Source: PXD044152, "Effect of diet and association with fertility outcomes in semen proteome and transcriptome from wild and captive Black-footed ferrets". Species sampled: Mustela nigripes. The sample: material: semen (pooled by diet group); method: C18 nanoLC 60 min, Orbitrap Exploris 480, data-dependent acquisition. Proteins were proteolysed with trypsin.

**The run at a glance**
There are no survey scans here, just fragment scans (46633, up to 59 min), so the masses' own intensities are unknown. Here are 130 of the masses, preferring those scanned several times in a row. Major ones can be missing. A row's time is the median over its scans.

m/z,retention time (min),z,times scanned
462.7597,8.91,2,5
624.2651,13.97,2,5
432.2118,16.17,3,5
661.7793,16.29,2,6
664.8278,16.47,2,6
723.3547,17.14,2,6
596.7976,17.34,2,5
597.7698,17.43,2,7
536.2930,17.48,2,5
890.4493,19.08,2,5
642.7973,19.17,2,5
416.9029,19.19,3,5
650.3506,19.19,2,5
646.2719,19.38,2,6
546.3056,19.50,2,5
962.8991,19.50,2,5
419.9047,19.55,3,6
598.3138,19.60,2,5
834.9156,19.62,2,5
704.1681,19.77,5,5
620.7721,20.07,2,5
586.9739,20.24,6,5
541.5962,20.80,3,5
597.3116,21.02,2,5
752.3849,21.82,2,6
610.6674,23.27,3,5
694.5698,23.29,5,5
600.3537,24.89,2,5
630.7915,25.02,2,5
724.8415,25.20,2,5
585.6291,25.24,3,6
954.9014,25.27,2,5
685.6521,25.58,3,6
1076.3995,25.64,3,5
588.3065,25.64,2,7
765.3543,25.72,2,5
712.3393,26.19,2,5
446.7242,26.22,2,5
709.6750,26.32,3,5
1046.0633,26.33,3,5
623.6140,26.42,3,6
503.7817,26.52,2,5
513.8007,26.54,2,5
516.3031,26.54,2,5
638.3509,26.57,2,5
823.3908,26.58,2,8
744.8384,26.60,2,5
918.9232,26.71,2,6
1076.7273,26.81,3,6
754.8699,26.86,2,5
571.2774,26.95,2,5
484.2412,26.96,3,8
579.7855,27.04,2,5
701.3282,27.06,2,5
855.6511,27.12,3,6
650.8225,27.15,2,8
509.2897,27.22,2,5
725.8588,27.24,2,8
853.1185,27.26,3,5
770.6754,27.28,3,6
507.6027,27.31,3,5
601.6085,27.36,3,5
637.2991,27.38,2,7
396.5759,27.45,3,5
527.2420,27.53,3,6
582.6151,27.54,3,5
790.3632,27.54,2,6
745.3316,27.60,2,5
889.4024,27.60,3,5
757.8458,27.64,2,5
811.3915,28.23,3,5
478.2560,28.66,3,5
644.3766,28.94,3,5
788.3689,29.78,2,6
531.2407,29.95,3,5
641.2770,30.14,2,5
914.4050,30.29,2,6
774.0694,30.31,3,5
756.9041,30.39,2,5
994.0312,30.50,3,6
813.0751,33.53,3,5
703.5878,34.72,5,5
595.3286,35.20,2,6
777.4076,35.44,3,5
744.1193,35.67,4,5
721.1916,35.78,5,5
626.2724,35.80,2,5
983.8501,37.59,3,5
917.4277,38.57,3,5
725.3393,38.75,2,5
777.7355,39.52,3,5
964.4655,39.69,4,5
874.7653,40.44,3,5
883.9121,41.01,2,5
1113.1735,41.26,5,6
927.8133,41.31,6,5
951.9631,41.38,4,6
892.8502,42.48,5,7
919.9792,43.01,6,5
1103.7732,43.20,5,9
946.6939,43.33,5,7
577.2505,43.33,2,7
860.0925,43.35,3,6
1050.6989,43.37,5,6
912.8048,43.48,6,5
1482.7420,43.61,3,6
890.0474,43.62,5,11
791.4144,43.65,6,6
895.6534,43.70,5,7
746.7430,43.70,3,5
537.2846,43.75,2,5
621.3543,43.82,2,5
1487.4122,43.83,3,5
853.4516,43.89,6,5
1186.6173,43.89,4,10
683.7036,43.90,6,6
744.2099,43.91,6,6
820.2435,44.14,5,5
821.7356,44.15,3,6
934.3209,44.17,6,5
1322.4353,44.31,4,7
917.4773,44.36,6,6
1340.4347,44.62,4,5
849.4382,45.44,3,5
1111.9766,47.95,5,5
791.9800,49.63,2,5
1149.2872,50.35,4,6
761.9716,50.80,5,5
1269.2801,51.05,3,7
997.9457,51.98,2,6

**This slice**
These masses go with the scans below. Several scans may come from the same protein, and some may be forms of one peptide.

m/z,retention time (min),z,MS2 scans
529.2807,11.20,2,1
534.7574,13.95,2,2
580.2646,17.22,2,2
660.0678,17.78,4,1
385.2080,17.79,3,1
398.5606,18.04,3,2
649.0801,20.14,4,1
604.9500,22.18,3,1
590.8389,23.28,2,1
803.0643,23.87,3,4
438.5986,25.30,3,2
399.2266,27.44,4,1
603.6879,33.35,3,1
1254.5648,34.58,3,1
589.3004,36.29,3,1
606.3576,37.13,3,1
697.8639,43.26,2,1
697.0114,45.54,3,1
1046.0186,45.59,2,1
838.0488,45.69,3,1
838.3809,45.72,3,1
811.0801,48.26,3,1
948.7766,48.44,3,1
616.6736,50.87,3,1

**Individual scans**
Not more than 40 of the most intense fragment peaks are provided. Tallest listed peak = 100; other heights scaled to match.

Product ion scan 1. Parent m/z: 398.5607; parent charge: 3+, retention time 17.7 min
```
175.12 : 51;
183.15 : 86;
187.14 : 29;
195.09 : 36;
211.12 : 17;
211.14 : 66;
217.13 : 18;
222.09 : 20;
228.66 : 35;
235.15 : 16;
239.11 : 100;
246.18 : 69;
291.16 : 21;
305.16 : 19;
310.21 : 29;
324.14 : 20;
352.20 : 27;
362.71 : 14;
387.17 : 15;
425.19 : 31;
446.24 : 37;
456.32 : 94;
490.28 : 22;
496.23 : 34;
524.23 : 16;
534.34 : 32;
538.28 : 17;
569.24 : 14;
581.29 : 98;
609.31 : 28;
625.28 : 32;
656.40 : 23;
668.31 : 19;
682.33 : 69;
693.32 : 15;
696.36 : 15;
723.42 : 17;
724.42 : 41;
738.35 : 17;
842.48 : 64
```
Matched peaks: 246.18 = y2 | 456.32 = y4 | 228.66 = y4++ | 656.40 = y6 | 842.48 = y7 | 490.28 = y8++ | 352.20 = b3 | 538.28 = b4 | 609.31 = b5 | 305.16 = b5++ | 738.35 = b6 | 187.14 = a2 | 310.21 = PIV internal | 387.17 = WAE internal | 425.19 = THW internal | 496.23 = THWA internal | 524.23 = HWAE internal
Suggested sequence: ITHWAEPIVK (very high, 99%)

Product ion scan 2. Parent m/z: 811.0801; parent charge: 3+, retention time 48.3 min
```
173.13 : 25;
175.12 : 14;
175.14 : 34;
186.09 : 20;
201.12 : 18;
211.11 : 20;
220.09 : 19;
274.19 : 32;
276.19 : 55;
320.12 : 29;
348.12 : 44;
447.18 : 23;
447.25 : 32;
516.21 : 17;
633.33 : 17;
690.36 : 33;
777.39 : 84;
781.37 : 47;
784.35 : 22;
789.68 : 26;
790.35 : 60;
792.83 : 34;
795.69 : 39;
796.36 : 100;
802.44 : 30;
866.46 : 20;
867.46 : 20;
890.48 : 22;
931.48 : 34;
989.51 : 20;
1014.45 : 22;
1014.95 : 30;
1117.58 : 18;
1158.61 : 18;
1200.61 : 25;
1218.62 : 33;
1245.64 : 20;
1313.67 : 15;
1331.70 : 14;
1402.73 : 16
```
Matched peaks: -
Suggested sequence: unknown

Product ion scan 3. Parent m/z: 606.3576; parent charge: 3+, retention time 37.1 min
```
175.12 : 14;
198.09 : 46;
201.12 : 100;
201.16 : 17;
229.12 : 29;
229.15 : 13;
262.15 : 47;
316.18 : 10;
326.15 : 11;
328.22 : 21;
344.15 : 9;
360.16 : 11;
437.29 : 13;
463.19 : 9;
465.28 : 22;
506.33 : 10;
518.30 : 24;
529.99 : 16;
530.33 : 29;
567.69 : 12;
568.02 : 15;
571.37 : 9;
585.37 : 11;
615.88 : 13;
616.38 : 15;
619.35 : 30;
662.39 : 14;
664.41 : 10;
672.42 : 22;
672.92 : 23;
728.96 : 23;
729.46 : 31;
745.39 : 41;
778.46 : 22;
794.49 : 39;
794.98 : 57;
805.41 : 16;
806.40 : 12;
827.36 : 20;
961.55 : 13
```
Matched peaks: -
Suggested sequence: unassigned

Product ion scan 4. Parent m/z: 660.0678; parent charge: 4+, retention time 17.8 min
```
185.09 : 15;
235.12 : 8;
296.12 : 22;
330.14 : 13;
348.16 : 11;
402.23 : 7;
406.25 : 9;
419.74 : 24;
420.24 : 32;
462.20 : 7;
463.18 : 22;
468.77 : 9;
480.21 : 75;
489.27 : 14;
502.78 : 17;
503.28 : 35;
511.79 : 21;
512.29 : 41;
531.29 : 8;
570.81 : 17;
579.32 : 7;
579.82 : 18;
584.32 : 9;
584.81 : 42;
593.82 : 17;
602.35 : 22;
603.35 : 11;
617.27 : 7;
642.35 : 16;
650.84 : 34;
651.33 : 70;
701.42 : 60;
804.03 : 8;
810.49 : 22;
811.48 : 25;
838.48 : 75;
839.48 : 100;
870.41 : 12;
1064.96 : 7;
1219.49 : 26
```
Matched peaks: 531.29 = y4 | 870.41 = y7 | 1064.96 = y17++ | 804.03 = y20+++ | 651.33 = y5-NH3
Suggested sequence: KVPAITDQHFQDQC[Carbamidomethyl]VDSHNELR (low, 55%)

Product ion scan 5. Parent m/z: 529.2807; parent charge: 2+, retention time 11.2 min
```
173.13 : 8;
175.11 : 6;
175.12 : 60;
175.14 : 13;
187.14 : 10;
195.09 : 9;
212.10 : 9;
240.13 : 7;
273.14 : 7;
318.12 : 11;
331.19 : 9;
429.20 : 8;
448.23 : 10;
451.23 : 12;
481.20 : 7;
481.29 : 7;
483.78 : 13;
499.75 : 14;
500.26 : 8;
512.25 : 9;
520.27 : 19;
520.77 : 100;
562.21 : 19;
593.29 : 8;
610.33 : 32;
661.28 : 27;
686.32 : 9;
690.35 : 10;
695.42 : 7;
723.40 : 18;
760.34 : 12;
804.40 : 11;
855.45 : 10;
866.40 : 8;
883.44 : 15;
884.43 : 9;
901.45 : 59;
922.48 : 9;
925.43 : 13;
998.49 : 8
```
Matched peaks: 175.12 = y1 | 448.23 = y3 | 690.35 = y5 | 804.40 = y6 | 901.45 = y7 | 451.23 = y7++ | 481.29 = b4 | 610.33 = b5 | 723.40 = b6 | 883.44 = b7 | 318.12 = y2-NH3 | 884.43 = y7-NH3 | 593.29 = b5-NH3 | 866.40 = b7-NH3 | 695.42 = a6 | 855.45 = a7 | 520.27 = prec-H2O++ | 520.77 = prec-NH3++ | 212.10 = PN internal
Suggested sequence: RPNIELC[Carbamidomethyl]R (very high, 99%)

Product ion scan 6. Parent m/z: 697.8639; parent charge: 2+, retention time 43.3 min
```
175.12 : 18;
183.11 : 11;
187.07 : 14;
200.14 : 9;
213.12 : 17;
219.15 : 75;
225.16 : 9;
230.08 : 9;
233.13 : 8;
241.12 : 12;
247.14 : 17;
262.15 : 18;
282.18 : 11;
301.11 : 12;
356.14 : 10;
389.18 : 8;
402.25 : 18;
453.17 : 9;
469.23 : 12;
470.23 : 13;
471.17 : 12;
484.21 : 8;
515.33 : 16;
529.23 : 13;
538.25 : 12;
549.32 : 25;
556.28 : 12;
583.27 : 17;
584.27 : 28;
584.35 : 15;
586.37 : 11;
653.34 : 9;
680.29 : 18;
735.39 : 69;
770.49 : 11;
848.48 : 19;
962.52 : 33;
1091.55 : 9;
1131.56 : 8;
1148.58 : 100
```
Matched peaks: 175.12 = y1 | 402.25 = y4 | 549.32 = y5 | 735.39 = y6 | 848.48 = y7 | 962.52 = y8 | 1091.55 = y9 | 1148.58 = y10 | 247.14 = b2 | 1131.56 = y10-NH3 | 219.15 = a2 | 187.07 = GE internal | 301.11 = GEN internal
Suggested sequence: FVGENIWFGGLR (very high, 99%)

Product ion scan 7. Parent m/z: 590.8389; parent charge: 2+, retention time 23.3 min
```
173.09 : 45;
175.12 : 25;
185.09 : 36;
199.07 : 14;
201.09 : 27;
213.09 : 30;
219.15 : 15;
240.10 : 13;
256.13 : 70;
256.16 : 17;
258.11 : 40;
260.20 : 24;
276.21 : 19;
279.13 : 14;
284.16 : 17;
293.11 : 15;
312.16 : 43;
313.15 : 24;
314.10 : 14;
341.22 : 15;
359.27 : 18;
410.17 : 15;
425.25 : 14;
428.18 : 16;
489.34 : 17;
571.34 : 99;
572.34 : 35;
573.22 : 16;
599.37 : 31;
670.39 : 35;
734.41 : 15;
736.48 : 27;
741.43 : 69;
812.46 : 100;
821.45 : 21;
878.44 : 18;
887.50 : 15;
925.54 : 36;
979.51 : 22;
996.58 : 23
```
Matched peaks: 175.12 = y1 | 670.39 = y6 | 741.43 = y7 | 812.46 = y8 | 925.54 = y9 | 996.58 = y10 | 185.09 = b2 | 256.13 = b3
Suggested sequence: SPALAAVGPIER (very high, 99%)

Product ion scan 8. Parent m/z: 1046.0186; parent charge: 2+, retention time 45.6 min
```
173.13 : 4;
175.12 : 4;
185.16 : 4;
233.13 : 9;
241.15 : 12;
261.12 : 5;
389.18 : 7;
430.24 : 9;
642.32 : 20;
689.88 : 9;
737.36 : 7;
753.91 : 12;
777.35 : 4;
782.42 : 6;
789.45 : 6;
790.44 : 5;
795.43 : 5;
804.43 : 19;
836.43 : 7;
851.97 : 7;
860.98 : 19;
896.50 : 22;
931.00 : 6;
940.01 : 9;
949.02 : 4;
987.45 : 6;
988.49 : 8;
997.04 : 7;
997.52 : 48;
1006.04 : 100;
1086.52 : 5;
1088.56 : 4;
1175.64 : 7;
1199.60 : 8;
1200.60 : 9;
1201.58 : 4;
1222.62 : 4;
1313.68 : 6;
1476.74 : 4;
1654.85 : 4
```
Matched peaks: 175.12 = y1 | 430.24 = y4 | 642.32 = y6 | 987.45 = y9 | 1086.52 = y10 | 1199.60 = y11 | 777.35 = b7 | 1200.60 = y11 isotope
Suggested sequence: ALEDANYILVMVDPDAPSR with an M+2 precursor (high, 90%)

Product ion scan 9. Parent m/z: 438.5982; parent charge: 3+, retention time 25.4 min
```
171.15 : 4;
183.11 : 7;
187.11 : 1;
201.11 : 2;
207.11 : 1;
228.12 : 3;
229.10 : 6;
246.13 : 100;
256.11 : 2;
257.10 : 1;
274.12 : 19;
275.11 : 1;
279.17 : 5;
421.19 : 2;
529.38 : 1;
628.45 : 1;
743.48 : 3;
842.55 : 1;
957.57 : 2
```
Matched peaks: 529.38 = y4 | 628.45 = y5 | 743.48 = y6 | 842.55 = y7 | 957.57 = y8 | 171.15 = a2
Suggested sequence: VVSADVDVILRK (high, 90%)

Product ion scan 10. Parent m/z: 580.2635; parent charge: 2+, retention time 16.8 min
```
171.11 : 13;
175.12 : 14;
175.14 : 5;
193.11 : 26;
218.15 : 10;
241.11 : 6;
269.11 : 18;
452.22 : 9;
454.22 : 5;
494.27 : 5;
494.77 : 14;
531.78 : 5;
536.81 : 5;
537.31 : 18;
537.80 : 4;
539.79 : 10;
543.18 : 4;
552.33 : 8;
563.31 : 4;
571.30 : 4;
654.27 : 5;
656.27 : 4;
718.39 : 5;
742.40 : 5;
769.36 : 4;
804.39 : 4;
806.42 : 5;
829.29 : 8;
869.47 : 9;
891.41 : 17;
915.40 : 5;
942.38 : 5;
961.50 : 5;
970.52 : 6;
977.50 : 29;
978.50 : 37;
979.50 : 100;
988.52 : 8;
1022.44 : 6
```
Matched peaks: 218.15 = y2 | 804.39 = y7 | 891.41 = y8 | 269.11 = b2 | 829.29 = b7 | 942.38 = b8 | 241.11 = a2
Suggested sequence: HMSWDDGLAK (very high, 99%)

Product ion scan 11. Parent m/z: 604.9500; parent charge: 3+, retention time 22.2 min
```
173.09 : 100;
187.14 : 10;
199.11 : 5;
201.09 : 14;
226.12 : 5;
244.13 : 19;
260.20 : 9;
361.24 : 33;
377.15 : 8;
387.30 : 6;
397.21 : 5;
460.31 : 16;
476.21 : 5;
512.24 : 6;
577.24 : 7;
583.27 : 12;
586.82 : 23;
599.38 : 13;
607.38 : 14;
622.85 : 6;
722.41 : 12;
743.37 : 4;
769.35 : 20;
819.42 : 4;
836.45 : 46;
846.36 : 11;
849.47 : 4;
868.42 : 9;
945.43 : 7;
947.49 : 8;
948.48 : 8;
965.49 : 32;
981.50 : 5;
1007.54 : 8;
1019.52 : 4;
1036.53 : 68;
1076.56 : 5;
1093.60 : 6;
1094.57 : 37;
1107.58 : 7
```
Matched peaks: 397.21 = y3 | 199.11 = y3++ | 512.24 = y4 | 583.27 = y5 | 769.35 = y6 | 868.42 = y7 | 846.36 = b7 | 945.43 = b8
Suggested sequence: VC[Carbamidomethyl]GHYTQVVWADSYK (high, 90%)
Likely co-fragmented peptide: TAAENDFVTLK, charge 2, m/z 604.81; its peaks: 173.09 = b2 | 244.13 = b3 | 260.20 = y2 | 361.24 = y3 | 460.31 = y4 | 607.38 = y5 | 722.41 = y6 | 836.45 = y7 | 965.49 = y8 | 1036.53 = y9

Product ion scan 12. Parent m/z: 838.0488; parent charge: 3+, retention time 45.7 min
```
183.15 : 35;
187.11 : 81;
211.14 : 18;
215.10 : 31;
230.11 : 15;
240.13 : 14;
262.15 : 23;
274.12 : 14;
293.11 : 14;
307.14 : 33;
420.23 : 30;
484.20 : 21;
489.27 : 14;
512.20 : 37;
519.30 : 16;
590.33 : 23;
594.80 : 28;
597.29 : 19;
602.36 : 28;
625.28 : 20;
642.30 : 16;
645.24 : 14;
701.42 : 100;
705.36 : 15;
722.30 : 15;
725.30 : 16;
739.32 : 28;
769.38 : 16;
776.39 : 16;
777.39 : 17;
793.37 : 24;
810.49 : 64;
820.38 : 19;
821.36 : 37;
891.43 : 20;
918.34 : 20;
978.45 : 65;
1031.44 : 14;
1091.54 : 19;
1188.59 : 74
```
Matched peaks: 307.14 = y2 | 420.23 = y3 | 519.30 = y4 | 590.33 = y5 | 705.36 = y6 | 776.39 = y7 | 891.43 = y8 | 978.45 = y9 | 1091.54 = y10 | 1188.59 = y11 | 594.80 = y11++ | 215.10 = b2 | 645.24 = b6 | 1031.44 = b9 | 512.20 = b5-H2O | 187.11 = a2 | 183.15 = PL-CO internal | 211.14 = PL internal | 274.12 = LC[Carbamidomethyl] internal | 293.11 = YE internal | 777.39 = y7 isotope
Suggested sequence: DVEEGDLC[Carbamidomethyl]LYEPLSDADAVLC[Carbamidomethyl]K with an M+1 precursor (very high, 99%)

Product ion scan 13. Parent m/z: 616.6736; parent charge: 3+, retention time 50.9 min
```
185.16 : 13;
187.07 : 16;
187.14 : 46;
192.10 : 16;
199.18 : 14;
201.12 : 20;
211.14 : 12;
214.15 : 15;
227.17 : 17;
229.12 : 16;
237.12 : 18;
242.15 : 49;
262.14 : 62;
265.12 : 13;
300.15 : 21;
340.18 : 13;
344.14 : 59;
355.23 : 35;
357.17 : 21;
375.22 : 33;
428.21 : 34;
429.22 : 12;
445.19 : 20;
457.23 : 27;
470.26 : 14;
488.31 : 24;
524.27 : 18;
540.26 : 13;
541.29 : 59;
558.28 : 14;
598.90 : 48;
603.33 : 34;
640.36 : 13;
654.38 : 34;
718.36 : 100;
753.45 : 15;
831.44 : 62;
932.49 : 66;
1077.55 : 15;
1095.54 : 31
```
Matched peaks: 262.14 = y2 | 375.22 = y3 | 488.31 = y4 | 603.33 = y5 | 718.36 = y6 | 831.44 = y7 | 932.49 = y8 | 1095.54 = y9 | 187.07 = b2 | 300.15 = b3 | 428.21 = b4 | 541.29 = b5 | 654.38 = b6 | 753.45 = b7 | 1077.55 = y9-H2O | 524.27 = b5-NH3 | 199.18 = LL-CO internal | 201.12 = DI-CO internal | 214.15 = IQ-CO internal | 227.17 = LL internal | 229.12 = DI internal | 237.12 = YT-CO internal | 242.15 = IQ internal | 265.12 = YT internal | 344.14 = IDD internal | 355.23 = IQL internal | 357.17 = DIQ internal | 445.19 = TIDD internal | 457.23 = IDDL internal | 470.26 = DIQL internal
Suggested sequence: ADIQLLVYTIDDLIDK (very high, 99%)

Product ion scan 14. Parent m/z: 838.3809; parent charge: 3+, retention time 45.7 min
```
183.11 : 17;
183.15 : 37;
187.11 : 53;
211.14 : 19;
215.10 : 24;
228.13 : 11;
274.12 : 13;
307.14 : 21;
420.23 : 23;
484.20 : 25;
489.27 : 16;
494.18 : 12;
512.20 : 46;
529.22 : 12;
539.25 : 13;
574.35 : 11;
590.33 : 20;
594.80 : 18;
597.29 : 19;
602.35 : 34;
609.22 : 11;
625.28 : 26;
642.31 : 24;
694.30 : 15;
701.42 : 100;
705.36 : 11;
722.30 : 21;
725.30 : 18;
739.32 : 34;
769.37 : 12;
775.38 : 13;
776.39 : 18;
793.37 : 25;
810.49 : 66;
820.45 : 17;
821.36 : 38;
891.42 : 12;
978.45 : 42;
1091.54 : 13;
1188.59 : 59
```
Matched peaks: 307.14 = y2 | 420.23 = y3 | 590.33 = y5 | 705.36 = y6 | 891.42 = y8 | 978.45 = y9 | 1091.54 = y10 | 1188.59 = y11 | 594.80 = y11++ | 215.10 = b2 | 512.20 = b5-H2O | 187.11 = a2
Suggested sequence: DVEEGDLC[Carbamidomethyl]LYEPLSDADAVLC[Carbamidomethyl]K with an M+2 precursor (high, 90%)

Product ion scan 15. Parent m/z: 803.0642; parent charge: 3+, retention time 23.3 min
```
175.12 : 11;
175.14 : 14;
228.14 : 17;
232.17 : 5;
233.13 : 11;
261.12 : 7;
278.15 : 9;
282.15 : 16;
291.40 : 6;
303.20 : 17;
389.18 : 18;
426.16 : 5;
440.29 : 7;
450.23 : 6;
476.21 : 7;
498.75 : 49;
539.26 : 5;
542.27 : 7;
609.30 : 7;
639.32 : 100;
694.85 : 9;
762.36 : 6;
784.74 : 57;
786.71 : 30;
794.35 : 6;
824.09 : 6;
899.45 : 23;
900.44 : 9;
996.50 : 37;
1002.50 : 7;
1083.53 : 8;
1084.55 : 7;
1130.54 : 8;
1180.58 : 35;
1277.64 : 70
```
Matched peaks: 175.12 = y1 | 899.45 = y8 | 450.23 = y8++ | 996.50 = y9 | 498.75 = y9++ | 1083.53 = y10 | 1180.58 = y11 | 1277.64 = y12 | 639.32 = y12++ | 228.14 = b2 | 542.27 = b5 | 1002.50 = b9 | 1130.54 = b10 | 694.85 = y13-NH3++ | 233.13 = PY-CO internal | 261.12 = PY internal | 282.15 = PPS internal | 389.18 = PYQ internal
Suggested sequence: VQGQELSPYQPPSPPAQSGFHR (high, 90%)

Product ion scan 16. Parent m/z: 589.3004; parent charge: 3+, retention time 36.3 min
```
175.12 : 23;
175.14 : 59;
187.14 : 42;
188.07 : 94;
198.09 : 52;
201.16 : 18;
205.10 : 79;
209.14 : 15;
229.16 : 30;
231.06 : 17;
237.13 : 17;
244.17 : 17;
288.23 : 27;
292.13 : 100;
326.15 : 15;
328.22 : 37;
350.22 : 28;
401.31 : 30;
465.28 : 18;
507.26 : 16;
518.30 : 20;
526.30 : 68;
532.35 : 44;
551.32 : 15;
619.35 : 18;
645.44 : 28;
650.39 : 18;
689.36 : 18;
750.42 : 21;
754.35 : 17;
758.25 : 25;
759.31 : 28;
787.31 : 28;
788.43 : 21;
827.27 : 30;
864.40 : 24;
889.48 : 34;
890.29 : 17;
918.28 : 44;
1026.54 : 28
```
Matched peaks: 175.12 = y1 | 788.43 = y7 | 889.48 = y8 | 1026.54 = y9 | 231.06 = b2
Suggested sequence: DDIIPWHTSIQVADR (high, 90%)

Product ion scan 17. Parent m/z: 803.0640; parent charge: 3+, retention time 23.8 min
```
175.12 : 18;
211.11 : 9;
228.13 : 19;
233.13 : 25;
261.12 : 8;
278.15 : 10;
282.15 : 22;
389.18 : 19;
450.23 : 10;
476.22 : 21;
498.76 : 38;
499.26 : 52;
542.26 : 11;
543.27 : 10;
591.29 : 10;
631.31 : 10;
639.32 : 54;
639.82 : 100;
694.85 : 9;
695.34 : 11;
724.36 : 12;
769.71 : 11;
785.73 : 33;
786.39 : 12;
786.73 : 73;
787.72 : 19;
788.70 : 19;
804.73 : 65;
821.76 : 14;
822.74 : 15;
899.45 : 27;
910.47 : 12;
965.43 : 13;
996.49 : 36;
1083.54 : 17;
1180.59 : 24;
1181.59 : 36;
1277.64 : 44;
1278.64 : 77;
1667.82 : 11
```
Same precursor as scan 15 and at about the same time. Recurring here: that scan's y8, y8++, y9, y9++, y10, y11, y12 and y12++.
Matched peaks: 175.12 = y1 | 899.45 = y8 | 450.23 = y8++ | 996.49 = y9 | 498.76 = y9++ | 1083.54 = y10 | 1180.59 = y11 | 1277.64 = y12 | 639.32 = y12++ | 228.13 = b2 | 542.26 = b5 | 211.11 = b2-NH3 | 724.36 = b7-H2O | 282.15 = PPS internal | 389.18 = PYQ internal | 476.22 = SPYQ internal
Suggested sequence: VQGQELSPYQPPSPPAQSGFHR (high, 90%)

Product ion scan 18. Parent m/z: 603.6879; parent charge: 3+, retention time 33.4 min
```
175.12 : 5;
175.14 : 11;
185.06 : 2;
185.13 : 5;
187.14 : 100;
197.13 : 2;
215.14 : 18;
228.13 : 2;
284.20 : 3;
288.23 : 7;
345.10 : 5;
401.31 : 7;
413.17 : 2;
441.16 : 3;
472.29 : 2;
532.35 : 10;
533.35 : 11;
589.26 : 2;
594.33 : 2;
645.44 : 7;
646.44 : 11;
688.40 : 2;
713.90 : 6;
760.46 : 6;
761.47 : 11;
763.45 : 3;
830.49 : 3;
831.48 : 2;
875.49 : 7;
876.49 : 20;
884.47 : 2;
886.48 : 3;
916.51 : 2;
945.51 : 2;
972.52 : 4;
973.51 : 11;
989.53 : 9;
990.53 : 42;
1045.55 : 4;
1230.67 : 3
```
Matched peaks: 175.12 = y1 | 688.40 = y6 | 916.51 = y8 | 1045.55 = y9 | 1230.67 = y11 | 713.90 = y13++ | 185.13 = b2 | 284.20 = b3
Suggested sequence: LAVVPVGKEEVTEALVR (high, 90%)

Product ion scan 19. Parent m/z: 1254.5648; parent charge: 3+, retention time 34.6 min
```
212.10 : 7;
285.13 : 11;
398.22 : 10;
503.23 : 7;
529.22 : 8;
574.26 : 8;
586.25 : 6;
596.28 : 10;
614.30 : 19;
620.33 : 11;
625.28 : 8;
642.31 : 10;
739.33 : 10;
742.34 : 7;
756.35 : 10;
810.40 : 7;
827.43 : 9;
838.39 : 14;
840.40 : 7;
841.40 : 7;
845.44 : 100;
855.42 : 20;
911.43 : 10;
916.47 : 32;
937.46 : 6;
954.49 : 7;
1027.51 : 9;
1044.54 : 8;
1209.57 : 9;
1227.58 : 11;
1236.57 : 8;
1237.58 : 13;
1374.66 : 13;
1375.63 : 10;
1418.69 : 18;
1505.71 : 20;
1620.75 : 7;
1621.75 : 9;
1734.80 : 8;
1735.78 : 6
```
Matched peaks: 620.33 = y6 | 845.44 = y9 | 916.47 = y10 | 1044.54 = y11 | 1418.69 = y14 | 1505.71 = y15 | 1620.75 = y16 | 285.13 = b2 | 398.22 = b3 | 614.30 = b5 | 840.40 = b7 | 911.43 = b8 | 1227.58 = b11 | 1374.66 = b12 | 1734.80 = b15 | 827.43 = y9-H2O | 1027.51 = y11-NH3 | 596.28 = b5-H2O | 1209.57 = b11-H2O | 212.10 = PN internal | 503.23 = PNYQ internal | 574.26 = PNYQA internal | 841.40 = b7 isotope | 1621.75 = y16 isotope
Suggested sequence: FHLSEPEASTQFMTQNYQDSPNYQAPGAGSSELK with an M+2 precursor (low, 40%); alternatively FHLSEPEASTQFMTQN[Deamidated]YQDSPNYQAPGAGSSELK with an M+1 precursor (very low, 25%); alternatively FHLSEPEASTQFMTQ[Deamidated]NYQDSPNYQAPGAGSSELK with an M+1 precursor (very low, 10%); alternatively FHLSEPEASTQFMTQNYQ[Deamidated]DSPNYQAPGAGSSELK with an M+1 precursor (very low, 5%)
The 1 Da shift has two readings: isotope or deamidation.

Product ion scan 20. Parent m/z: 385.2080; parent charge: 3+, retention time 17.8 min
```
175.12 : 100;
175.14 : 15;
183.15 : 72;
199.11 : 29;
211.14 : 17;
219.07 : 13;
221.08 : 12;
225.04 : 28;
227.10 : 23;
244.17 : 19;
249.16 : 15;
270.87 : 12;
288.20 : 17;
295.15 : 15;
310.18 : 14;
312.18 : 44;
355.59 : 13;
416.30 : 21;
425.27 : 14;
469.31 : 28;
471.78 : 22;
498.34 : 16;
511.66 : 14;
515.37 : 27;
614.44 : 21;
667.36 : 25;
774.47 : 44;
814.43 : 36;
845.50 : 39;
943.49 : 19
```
Matched peaks: 175.12 = y1 | 312.18 = y2 | 667.36 = y5 | 814.43 = y6 | 943.49 = y7 | 211.14 = b2 | 295.15 = y2-NH3 | 183.15 = a2 | 199.11 = PE-CO internal | 227.10 = PE internal
Suggested sequence: LPEFNQIHR (high, 90%)

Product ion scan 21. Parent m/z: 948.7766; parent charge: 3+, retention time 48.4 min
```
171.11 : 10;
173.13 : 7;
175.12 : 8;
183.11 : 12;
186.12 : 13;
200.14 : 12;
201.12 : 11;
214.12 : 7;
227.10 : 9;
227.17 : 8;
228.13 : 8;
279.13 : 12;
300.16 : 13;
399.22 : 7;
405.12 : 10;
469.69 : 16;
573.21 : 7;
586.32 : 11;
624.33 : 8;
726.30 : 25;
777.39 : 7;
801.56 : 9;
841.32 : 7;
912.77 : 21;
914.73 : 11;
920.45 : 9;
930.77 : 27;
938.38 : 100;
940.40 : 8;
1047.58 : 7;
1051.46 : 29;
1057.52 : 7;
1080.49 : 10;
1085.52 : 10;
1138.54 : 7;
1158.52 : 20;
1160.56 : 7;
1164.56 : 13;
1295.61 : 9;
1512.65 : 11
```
Matched peaks: 175.12 = y1 | 726.30 = y5 | 841.32 = y6 | 938.38 = y7 | 469.69 = y7++ | 1051.46 = y8 | 1164.56 = y9 | 1512.65 = y12 | 171.11 = b2 | 300.16 = b3 | 399.22 = b4 | 200.14 = NI-CO internal | 227.10 = PE internal | 227.17 = II internal | 228.13 = NI internal
Suggested sequence: GLEVFYPELGNIGC[Carbamidomethyl]MIIPDC[Carbamidomethyl]NNYR (high, 90%)

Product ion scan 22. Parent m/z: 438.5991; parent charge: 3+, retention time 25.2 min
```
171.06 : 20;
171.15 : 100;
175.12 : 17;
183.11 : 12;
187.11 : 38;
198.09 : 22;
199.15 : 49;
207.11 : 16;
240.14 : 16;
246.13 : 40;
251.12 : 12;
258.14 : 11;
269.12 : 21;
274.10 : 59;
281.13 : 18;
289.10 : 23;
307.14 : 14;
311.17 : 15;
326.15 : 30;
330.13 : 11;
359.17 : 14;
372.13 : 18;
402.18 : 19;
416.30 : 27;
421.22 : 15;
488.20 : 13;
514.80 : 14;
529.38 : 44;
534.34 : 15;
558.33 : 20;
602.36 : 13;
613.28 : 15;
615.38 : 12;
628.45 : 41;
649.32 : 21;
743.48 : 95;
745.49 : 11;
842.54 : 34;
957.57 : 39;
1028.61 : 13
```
Same precursor as scan 9 and at about the same time. Shared peaks include that scan's y4, y5, y6, y7 and y8.
Matched peaks: 416.30 = y3 | 529.38 = y4 | 628.45 = y5 | 743.48 = y6 | 842.54 = y7 | 957.57 = y8 | 1028.61 = y9 | 514.80 = y9++ | 558.33 = y10++ | 199.15 = b2 | 171.15 = a2 | 187.11 = VS internal | 240.14 = VSA-H2O internal | 258.14 = VSA internal | 274.10 = SAD internal | 330.13 = DVD internal
Suggested sequence: VVSADVDVILRK (very high, 99%)

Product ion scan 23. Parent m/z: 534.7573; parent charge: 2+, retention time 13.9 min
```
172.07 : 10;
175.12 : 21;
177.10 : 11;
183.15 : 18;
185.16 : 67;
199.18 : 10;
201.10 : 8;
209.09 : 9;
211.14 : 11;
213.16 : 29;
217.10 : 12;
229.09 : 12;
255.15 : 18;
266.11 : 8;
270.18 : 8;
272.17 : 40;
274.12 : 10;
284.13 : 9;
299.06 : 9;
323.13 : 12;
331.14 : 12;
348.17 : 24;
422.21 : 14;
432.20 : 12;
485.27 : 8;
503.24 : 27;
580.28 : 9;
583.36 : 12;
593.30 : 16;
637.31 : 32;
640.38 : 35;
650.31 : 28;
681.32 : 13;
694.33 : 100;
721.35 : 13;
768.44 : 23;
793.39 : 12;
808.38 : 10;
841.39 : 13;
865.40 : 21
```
Matched peaks: -
Suggested sequence: unidentified

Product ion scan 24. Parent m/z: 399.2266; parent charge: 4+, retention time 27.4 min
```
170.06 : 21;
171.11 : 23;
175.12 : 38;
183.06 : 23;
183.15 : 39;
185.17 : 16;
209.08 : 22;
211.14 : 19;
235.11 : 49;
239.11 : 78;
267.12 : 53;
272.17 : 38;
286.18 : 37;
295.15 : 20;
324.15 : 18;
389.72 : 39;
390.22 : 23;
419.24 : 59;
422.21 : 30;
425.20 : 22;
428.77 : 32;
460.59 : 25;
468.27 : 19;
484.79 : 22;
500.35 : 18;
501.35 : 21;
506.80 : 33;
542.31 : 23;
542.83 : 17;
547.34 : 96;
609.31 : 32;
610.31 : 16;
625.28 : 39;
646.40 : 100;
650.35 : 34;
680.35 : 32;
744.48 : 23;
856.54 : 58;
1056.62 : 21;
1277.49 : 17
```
Relative to scan 1, this peptide measures about 400.22 Da heavier. Shared peaks include scan 1's b5. Shifted by that mass, divided by the ion's charge: scan 1's y2 to 646.40 (y5 here), y4 to 856.54 (y7 here), y4++ to 428.77 (y7++ here), y6 to 1056.62 (y9 here).
Matched peaks: 175.12 = y1 | 272.17 = y2 | 419.24 = y3 | 547.34 = y4 | 646.40 = y5 | 856.54 = y7 | 428.77 = y7++ | 1056.62 = y9 | 460.59 = y11+++ | 609.31 = b5
Suggested sequence: ITHWAEPIVKFPR (very high, 99%)

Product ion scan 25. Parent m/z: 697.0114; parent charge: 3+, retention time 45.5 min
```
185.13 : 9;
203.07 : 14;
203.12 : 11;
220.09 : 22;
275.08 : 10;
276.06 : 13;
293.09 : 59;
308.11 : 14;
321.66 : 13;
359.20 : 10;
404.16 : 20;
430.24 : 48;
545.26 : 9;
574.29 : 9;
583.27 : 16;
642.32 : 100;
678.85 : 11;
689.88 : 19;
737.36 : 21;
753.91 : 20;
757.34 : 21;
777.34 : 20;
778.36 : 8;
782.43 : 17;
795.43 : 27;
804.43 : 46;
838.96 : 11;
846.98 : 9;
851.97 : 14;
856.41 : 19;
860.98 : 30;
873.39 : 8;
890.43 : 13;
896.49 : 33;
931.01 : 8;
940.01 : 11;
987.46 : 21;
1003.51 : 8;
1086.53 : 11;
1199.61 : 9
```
Matched peaks: 359.20 = y3 | 430.24 = y4 | 545.26 = y5 | 642.32 = y6 | 321.66 = y6++ | 757.34 = y7 | 856.41 = y8 | 987.46 = y9 | 1086.53 = y10 | 1199.61 = y11 | 185.13 = b2 | 777.34 = b7 | 890.43 = b8 | 1003.51 = b9 | 873.39 = b8-NH3
Suggested sequence: ALEDANYILVMVDPDAPSR (very high, 99%)

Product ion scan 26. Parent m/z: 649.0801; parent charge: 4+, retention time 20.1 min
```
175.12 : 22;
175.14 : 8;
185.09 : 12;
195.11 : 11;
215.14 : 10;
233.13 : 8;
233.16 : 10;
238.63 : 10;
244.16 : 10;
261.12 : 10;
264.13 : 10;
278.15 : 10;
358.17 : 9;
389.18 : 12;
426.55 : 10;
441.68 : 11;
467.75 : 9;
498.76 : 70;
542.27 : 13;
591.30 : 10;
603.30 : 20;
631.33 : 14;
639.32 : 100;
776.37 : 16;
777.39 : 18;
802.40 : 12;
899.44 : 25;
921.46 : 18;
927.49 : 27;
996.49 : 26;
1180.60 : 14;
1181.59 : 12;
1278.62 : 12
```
Matched peaks: 175.12 = y1 | 603.30 = y5 | 802.40 = y7 | 899.44 = y8 | 996.49 = y9 | 498.76 = y9++ | 542.27 = y10++ | 1180.60 = y11 | 639.32 = y12++ | 426.55 = y12+++ | 927.49 = b9 | 776.37 = y14-NH3++ | 185.09 = SP internal | 195.11 = PP internal | 233.13 = PY-CO internal | 261.12 = PY internal | 389.18 = PYQ internal
Suggested sequence: GKVQGQELSPYQPPSPPAQSGFHR with an M+1 precursor (high, 90%)

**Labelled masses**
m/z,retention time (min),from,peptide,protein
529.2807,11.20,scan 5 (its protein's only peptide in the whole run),RPNIELC[Carbamidomethyl]R,Tektin (G9KSW8) (rests on one peptide)
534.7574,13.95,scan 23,no label,-
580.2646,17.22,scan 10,HMSWDDGLAK,GLIPR1L1
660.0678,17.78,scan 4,KVPAITDQHFQDQC[Carbamidomethyl]VDSHNELR (uncertain),"GLIPR1L1, if the peptide is right"
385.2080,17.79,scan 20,LPEFNQIHR,PMPCB
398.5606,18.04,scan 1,ITHWAEPIVK,PEBP4
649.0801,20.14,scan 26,GKVQGQELSPYQPPSPPAQSGFHR with an M+1 precursor,PEBP4
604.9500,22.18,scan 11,VC[Carbamidomethyl]GHYTQVVWADSYK,GLIPR1L1
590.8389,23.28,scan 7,SPALAAVGPIER,PMPCB
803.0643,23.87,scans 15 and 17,VQGQELSPYQPPSPPAQSGFHR,PEBP4
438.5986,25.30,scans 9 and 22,VVSADVDVILRK,"Palmitoyl-protein thioesterase ABHD10, mitochondrial (M1EFD7)"
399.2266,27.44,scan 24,ITHWAEPIVKFPR,PEBP4
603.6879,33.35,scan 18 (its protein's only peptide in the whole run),LAVVPVGKEEVTEALVR,PNMT (rests on one peptide)
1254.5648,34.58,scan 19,FHLSEPEASTQFMTQNYQDSPNYQAPGAGSSELK with an M+2 precursor (uncertain),PEBP4
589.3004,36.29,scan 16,DDIIPWHTSIQVADR,"Palmitoyl-protein thioesterase ABHD10, mitochondrial (M1EFD7)"
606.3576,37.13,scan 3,no label,-
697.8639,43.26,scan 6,FVGENIWFGGLR,GLIPR1L1
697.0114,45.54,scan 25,ALEDANYILVMVDPDAPSR,PEBP4
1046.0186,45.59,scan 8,ALEDANYILVMVDPDAPSR with an M+2 precursor,PEBP4
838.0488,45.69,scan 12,DVEEGDLC[Carbamidomethyl]LYEPLSDADAVLC[Carbamidomethyl]K with an M+1 precursor,PEBP4
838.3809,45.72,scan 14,DVEEGDLC[Carbamidomethyl]LYEPLSDADAVLC[Carbamidomethyl]K with an M+2 precursor,PEBP4
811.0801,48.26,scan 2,no label,-
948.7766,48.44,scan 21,GLEVFYPELGNIGC[Carbamidomethyl]MIIPDC[Carbamidomethyl]NNYR,PEBP4
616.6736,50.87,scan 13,ADIQLLVYTIDDLIDK,"Palmitoyl-protein thioesterase ABHD10, mitochondrial (M1EFD7)"

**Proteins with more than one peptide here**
- Scans 1, 8, 12, 14, 15, 17, 19, 21, 24, 25 and 26: 8 peptides of Phosphatidylethanolamine-binding protein 4 (PEBP4, A0A8U0T018, Mustela putorius). These scans cover residues 114-159, 162-193, 217-240 and 275-308 of its 312 residues.
- Scans 6, 10 and 11: 3 peptides of GLIPR1-like protein 1 (GLIPR1L1, A0A8U0SVK6, Mustela putorius). These scans cover residues 58-67, 96-107 and 135-149 of its 249 residues. Scan 4 may belong here too.
- Scans 7 and 20: 2 peptides of Mitochondrial-processing peptidase subunit beta (PMPCB, M3Z3J4, Mustela putorius). These scans cover residues 463-483 of its 490 residues.
- Scans 9, 13, 16 and 22: 3 peptides of Palmitoyl-protein thioesterase ABHD10, mitochondrial (M1EFD7, Mustela putorius). These scans cover residues 250-276 and 286-301 of its 306 residues.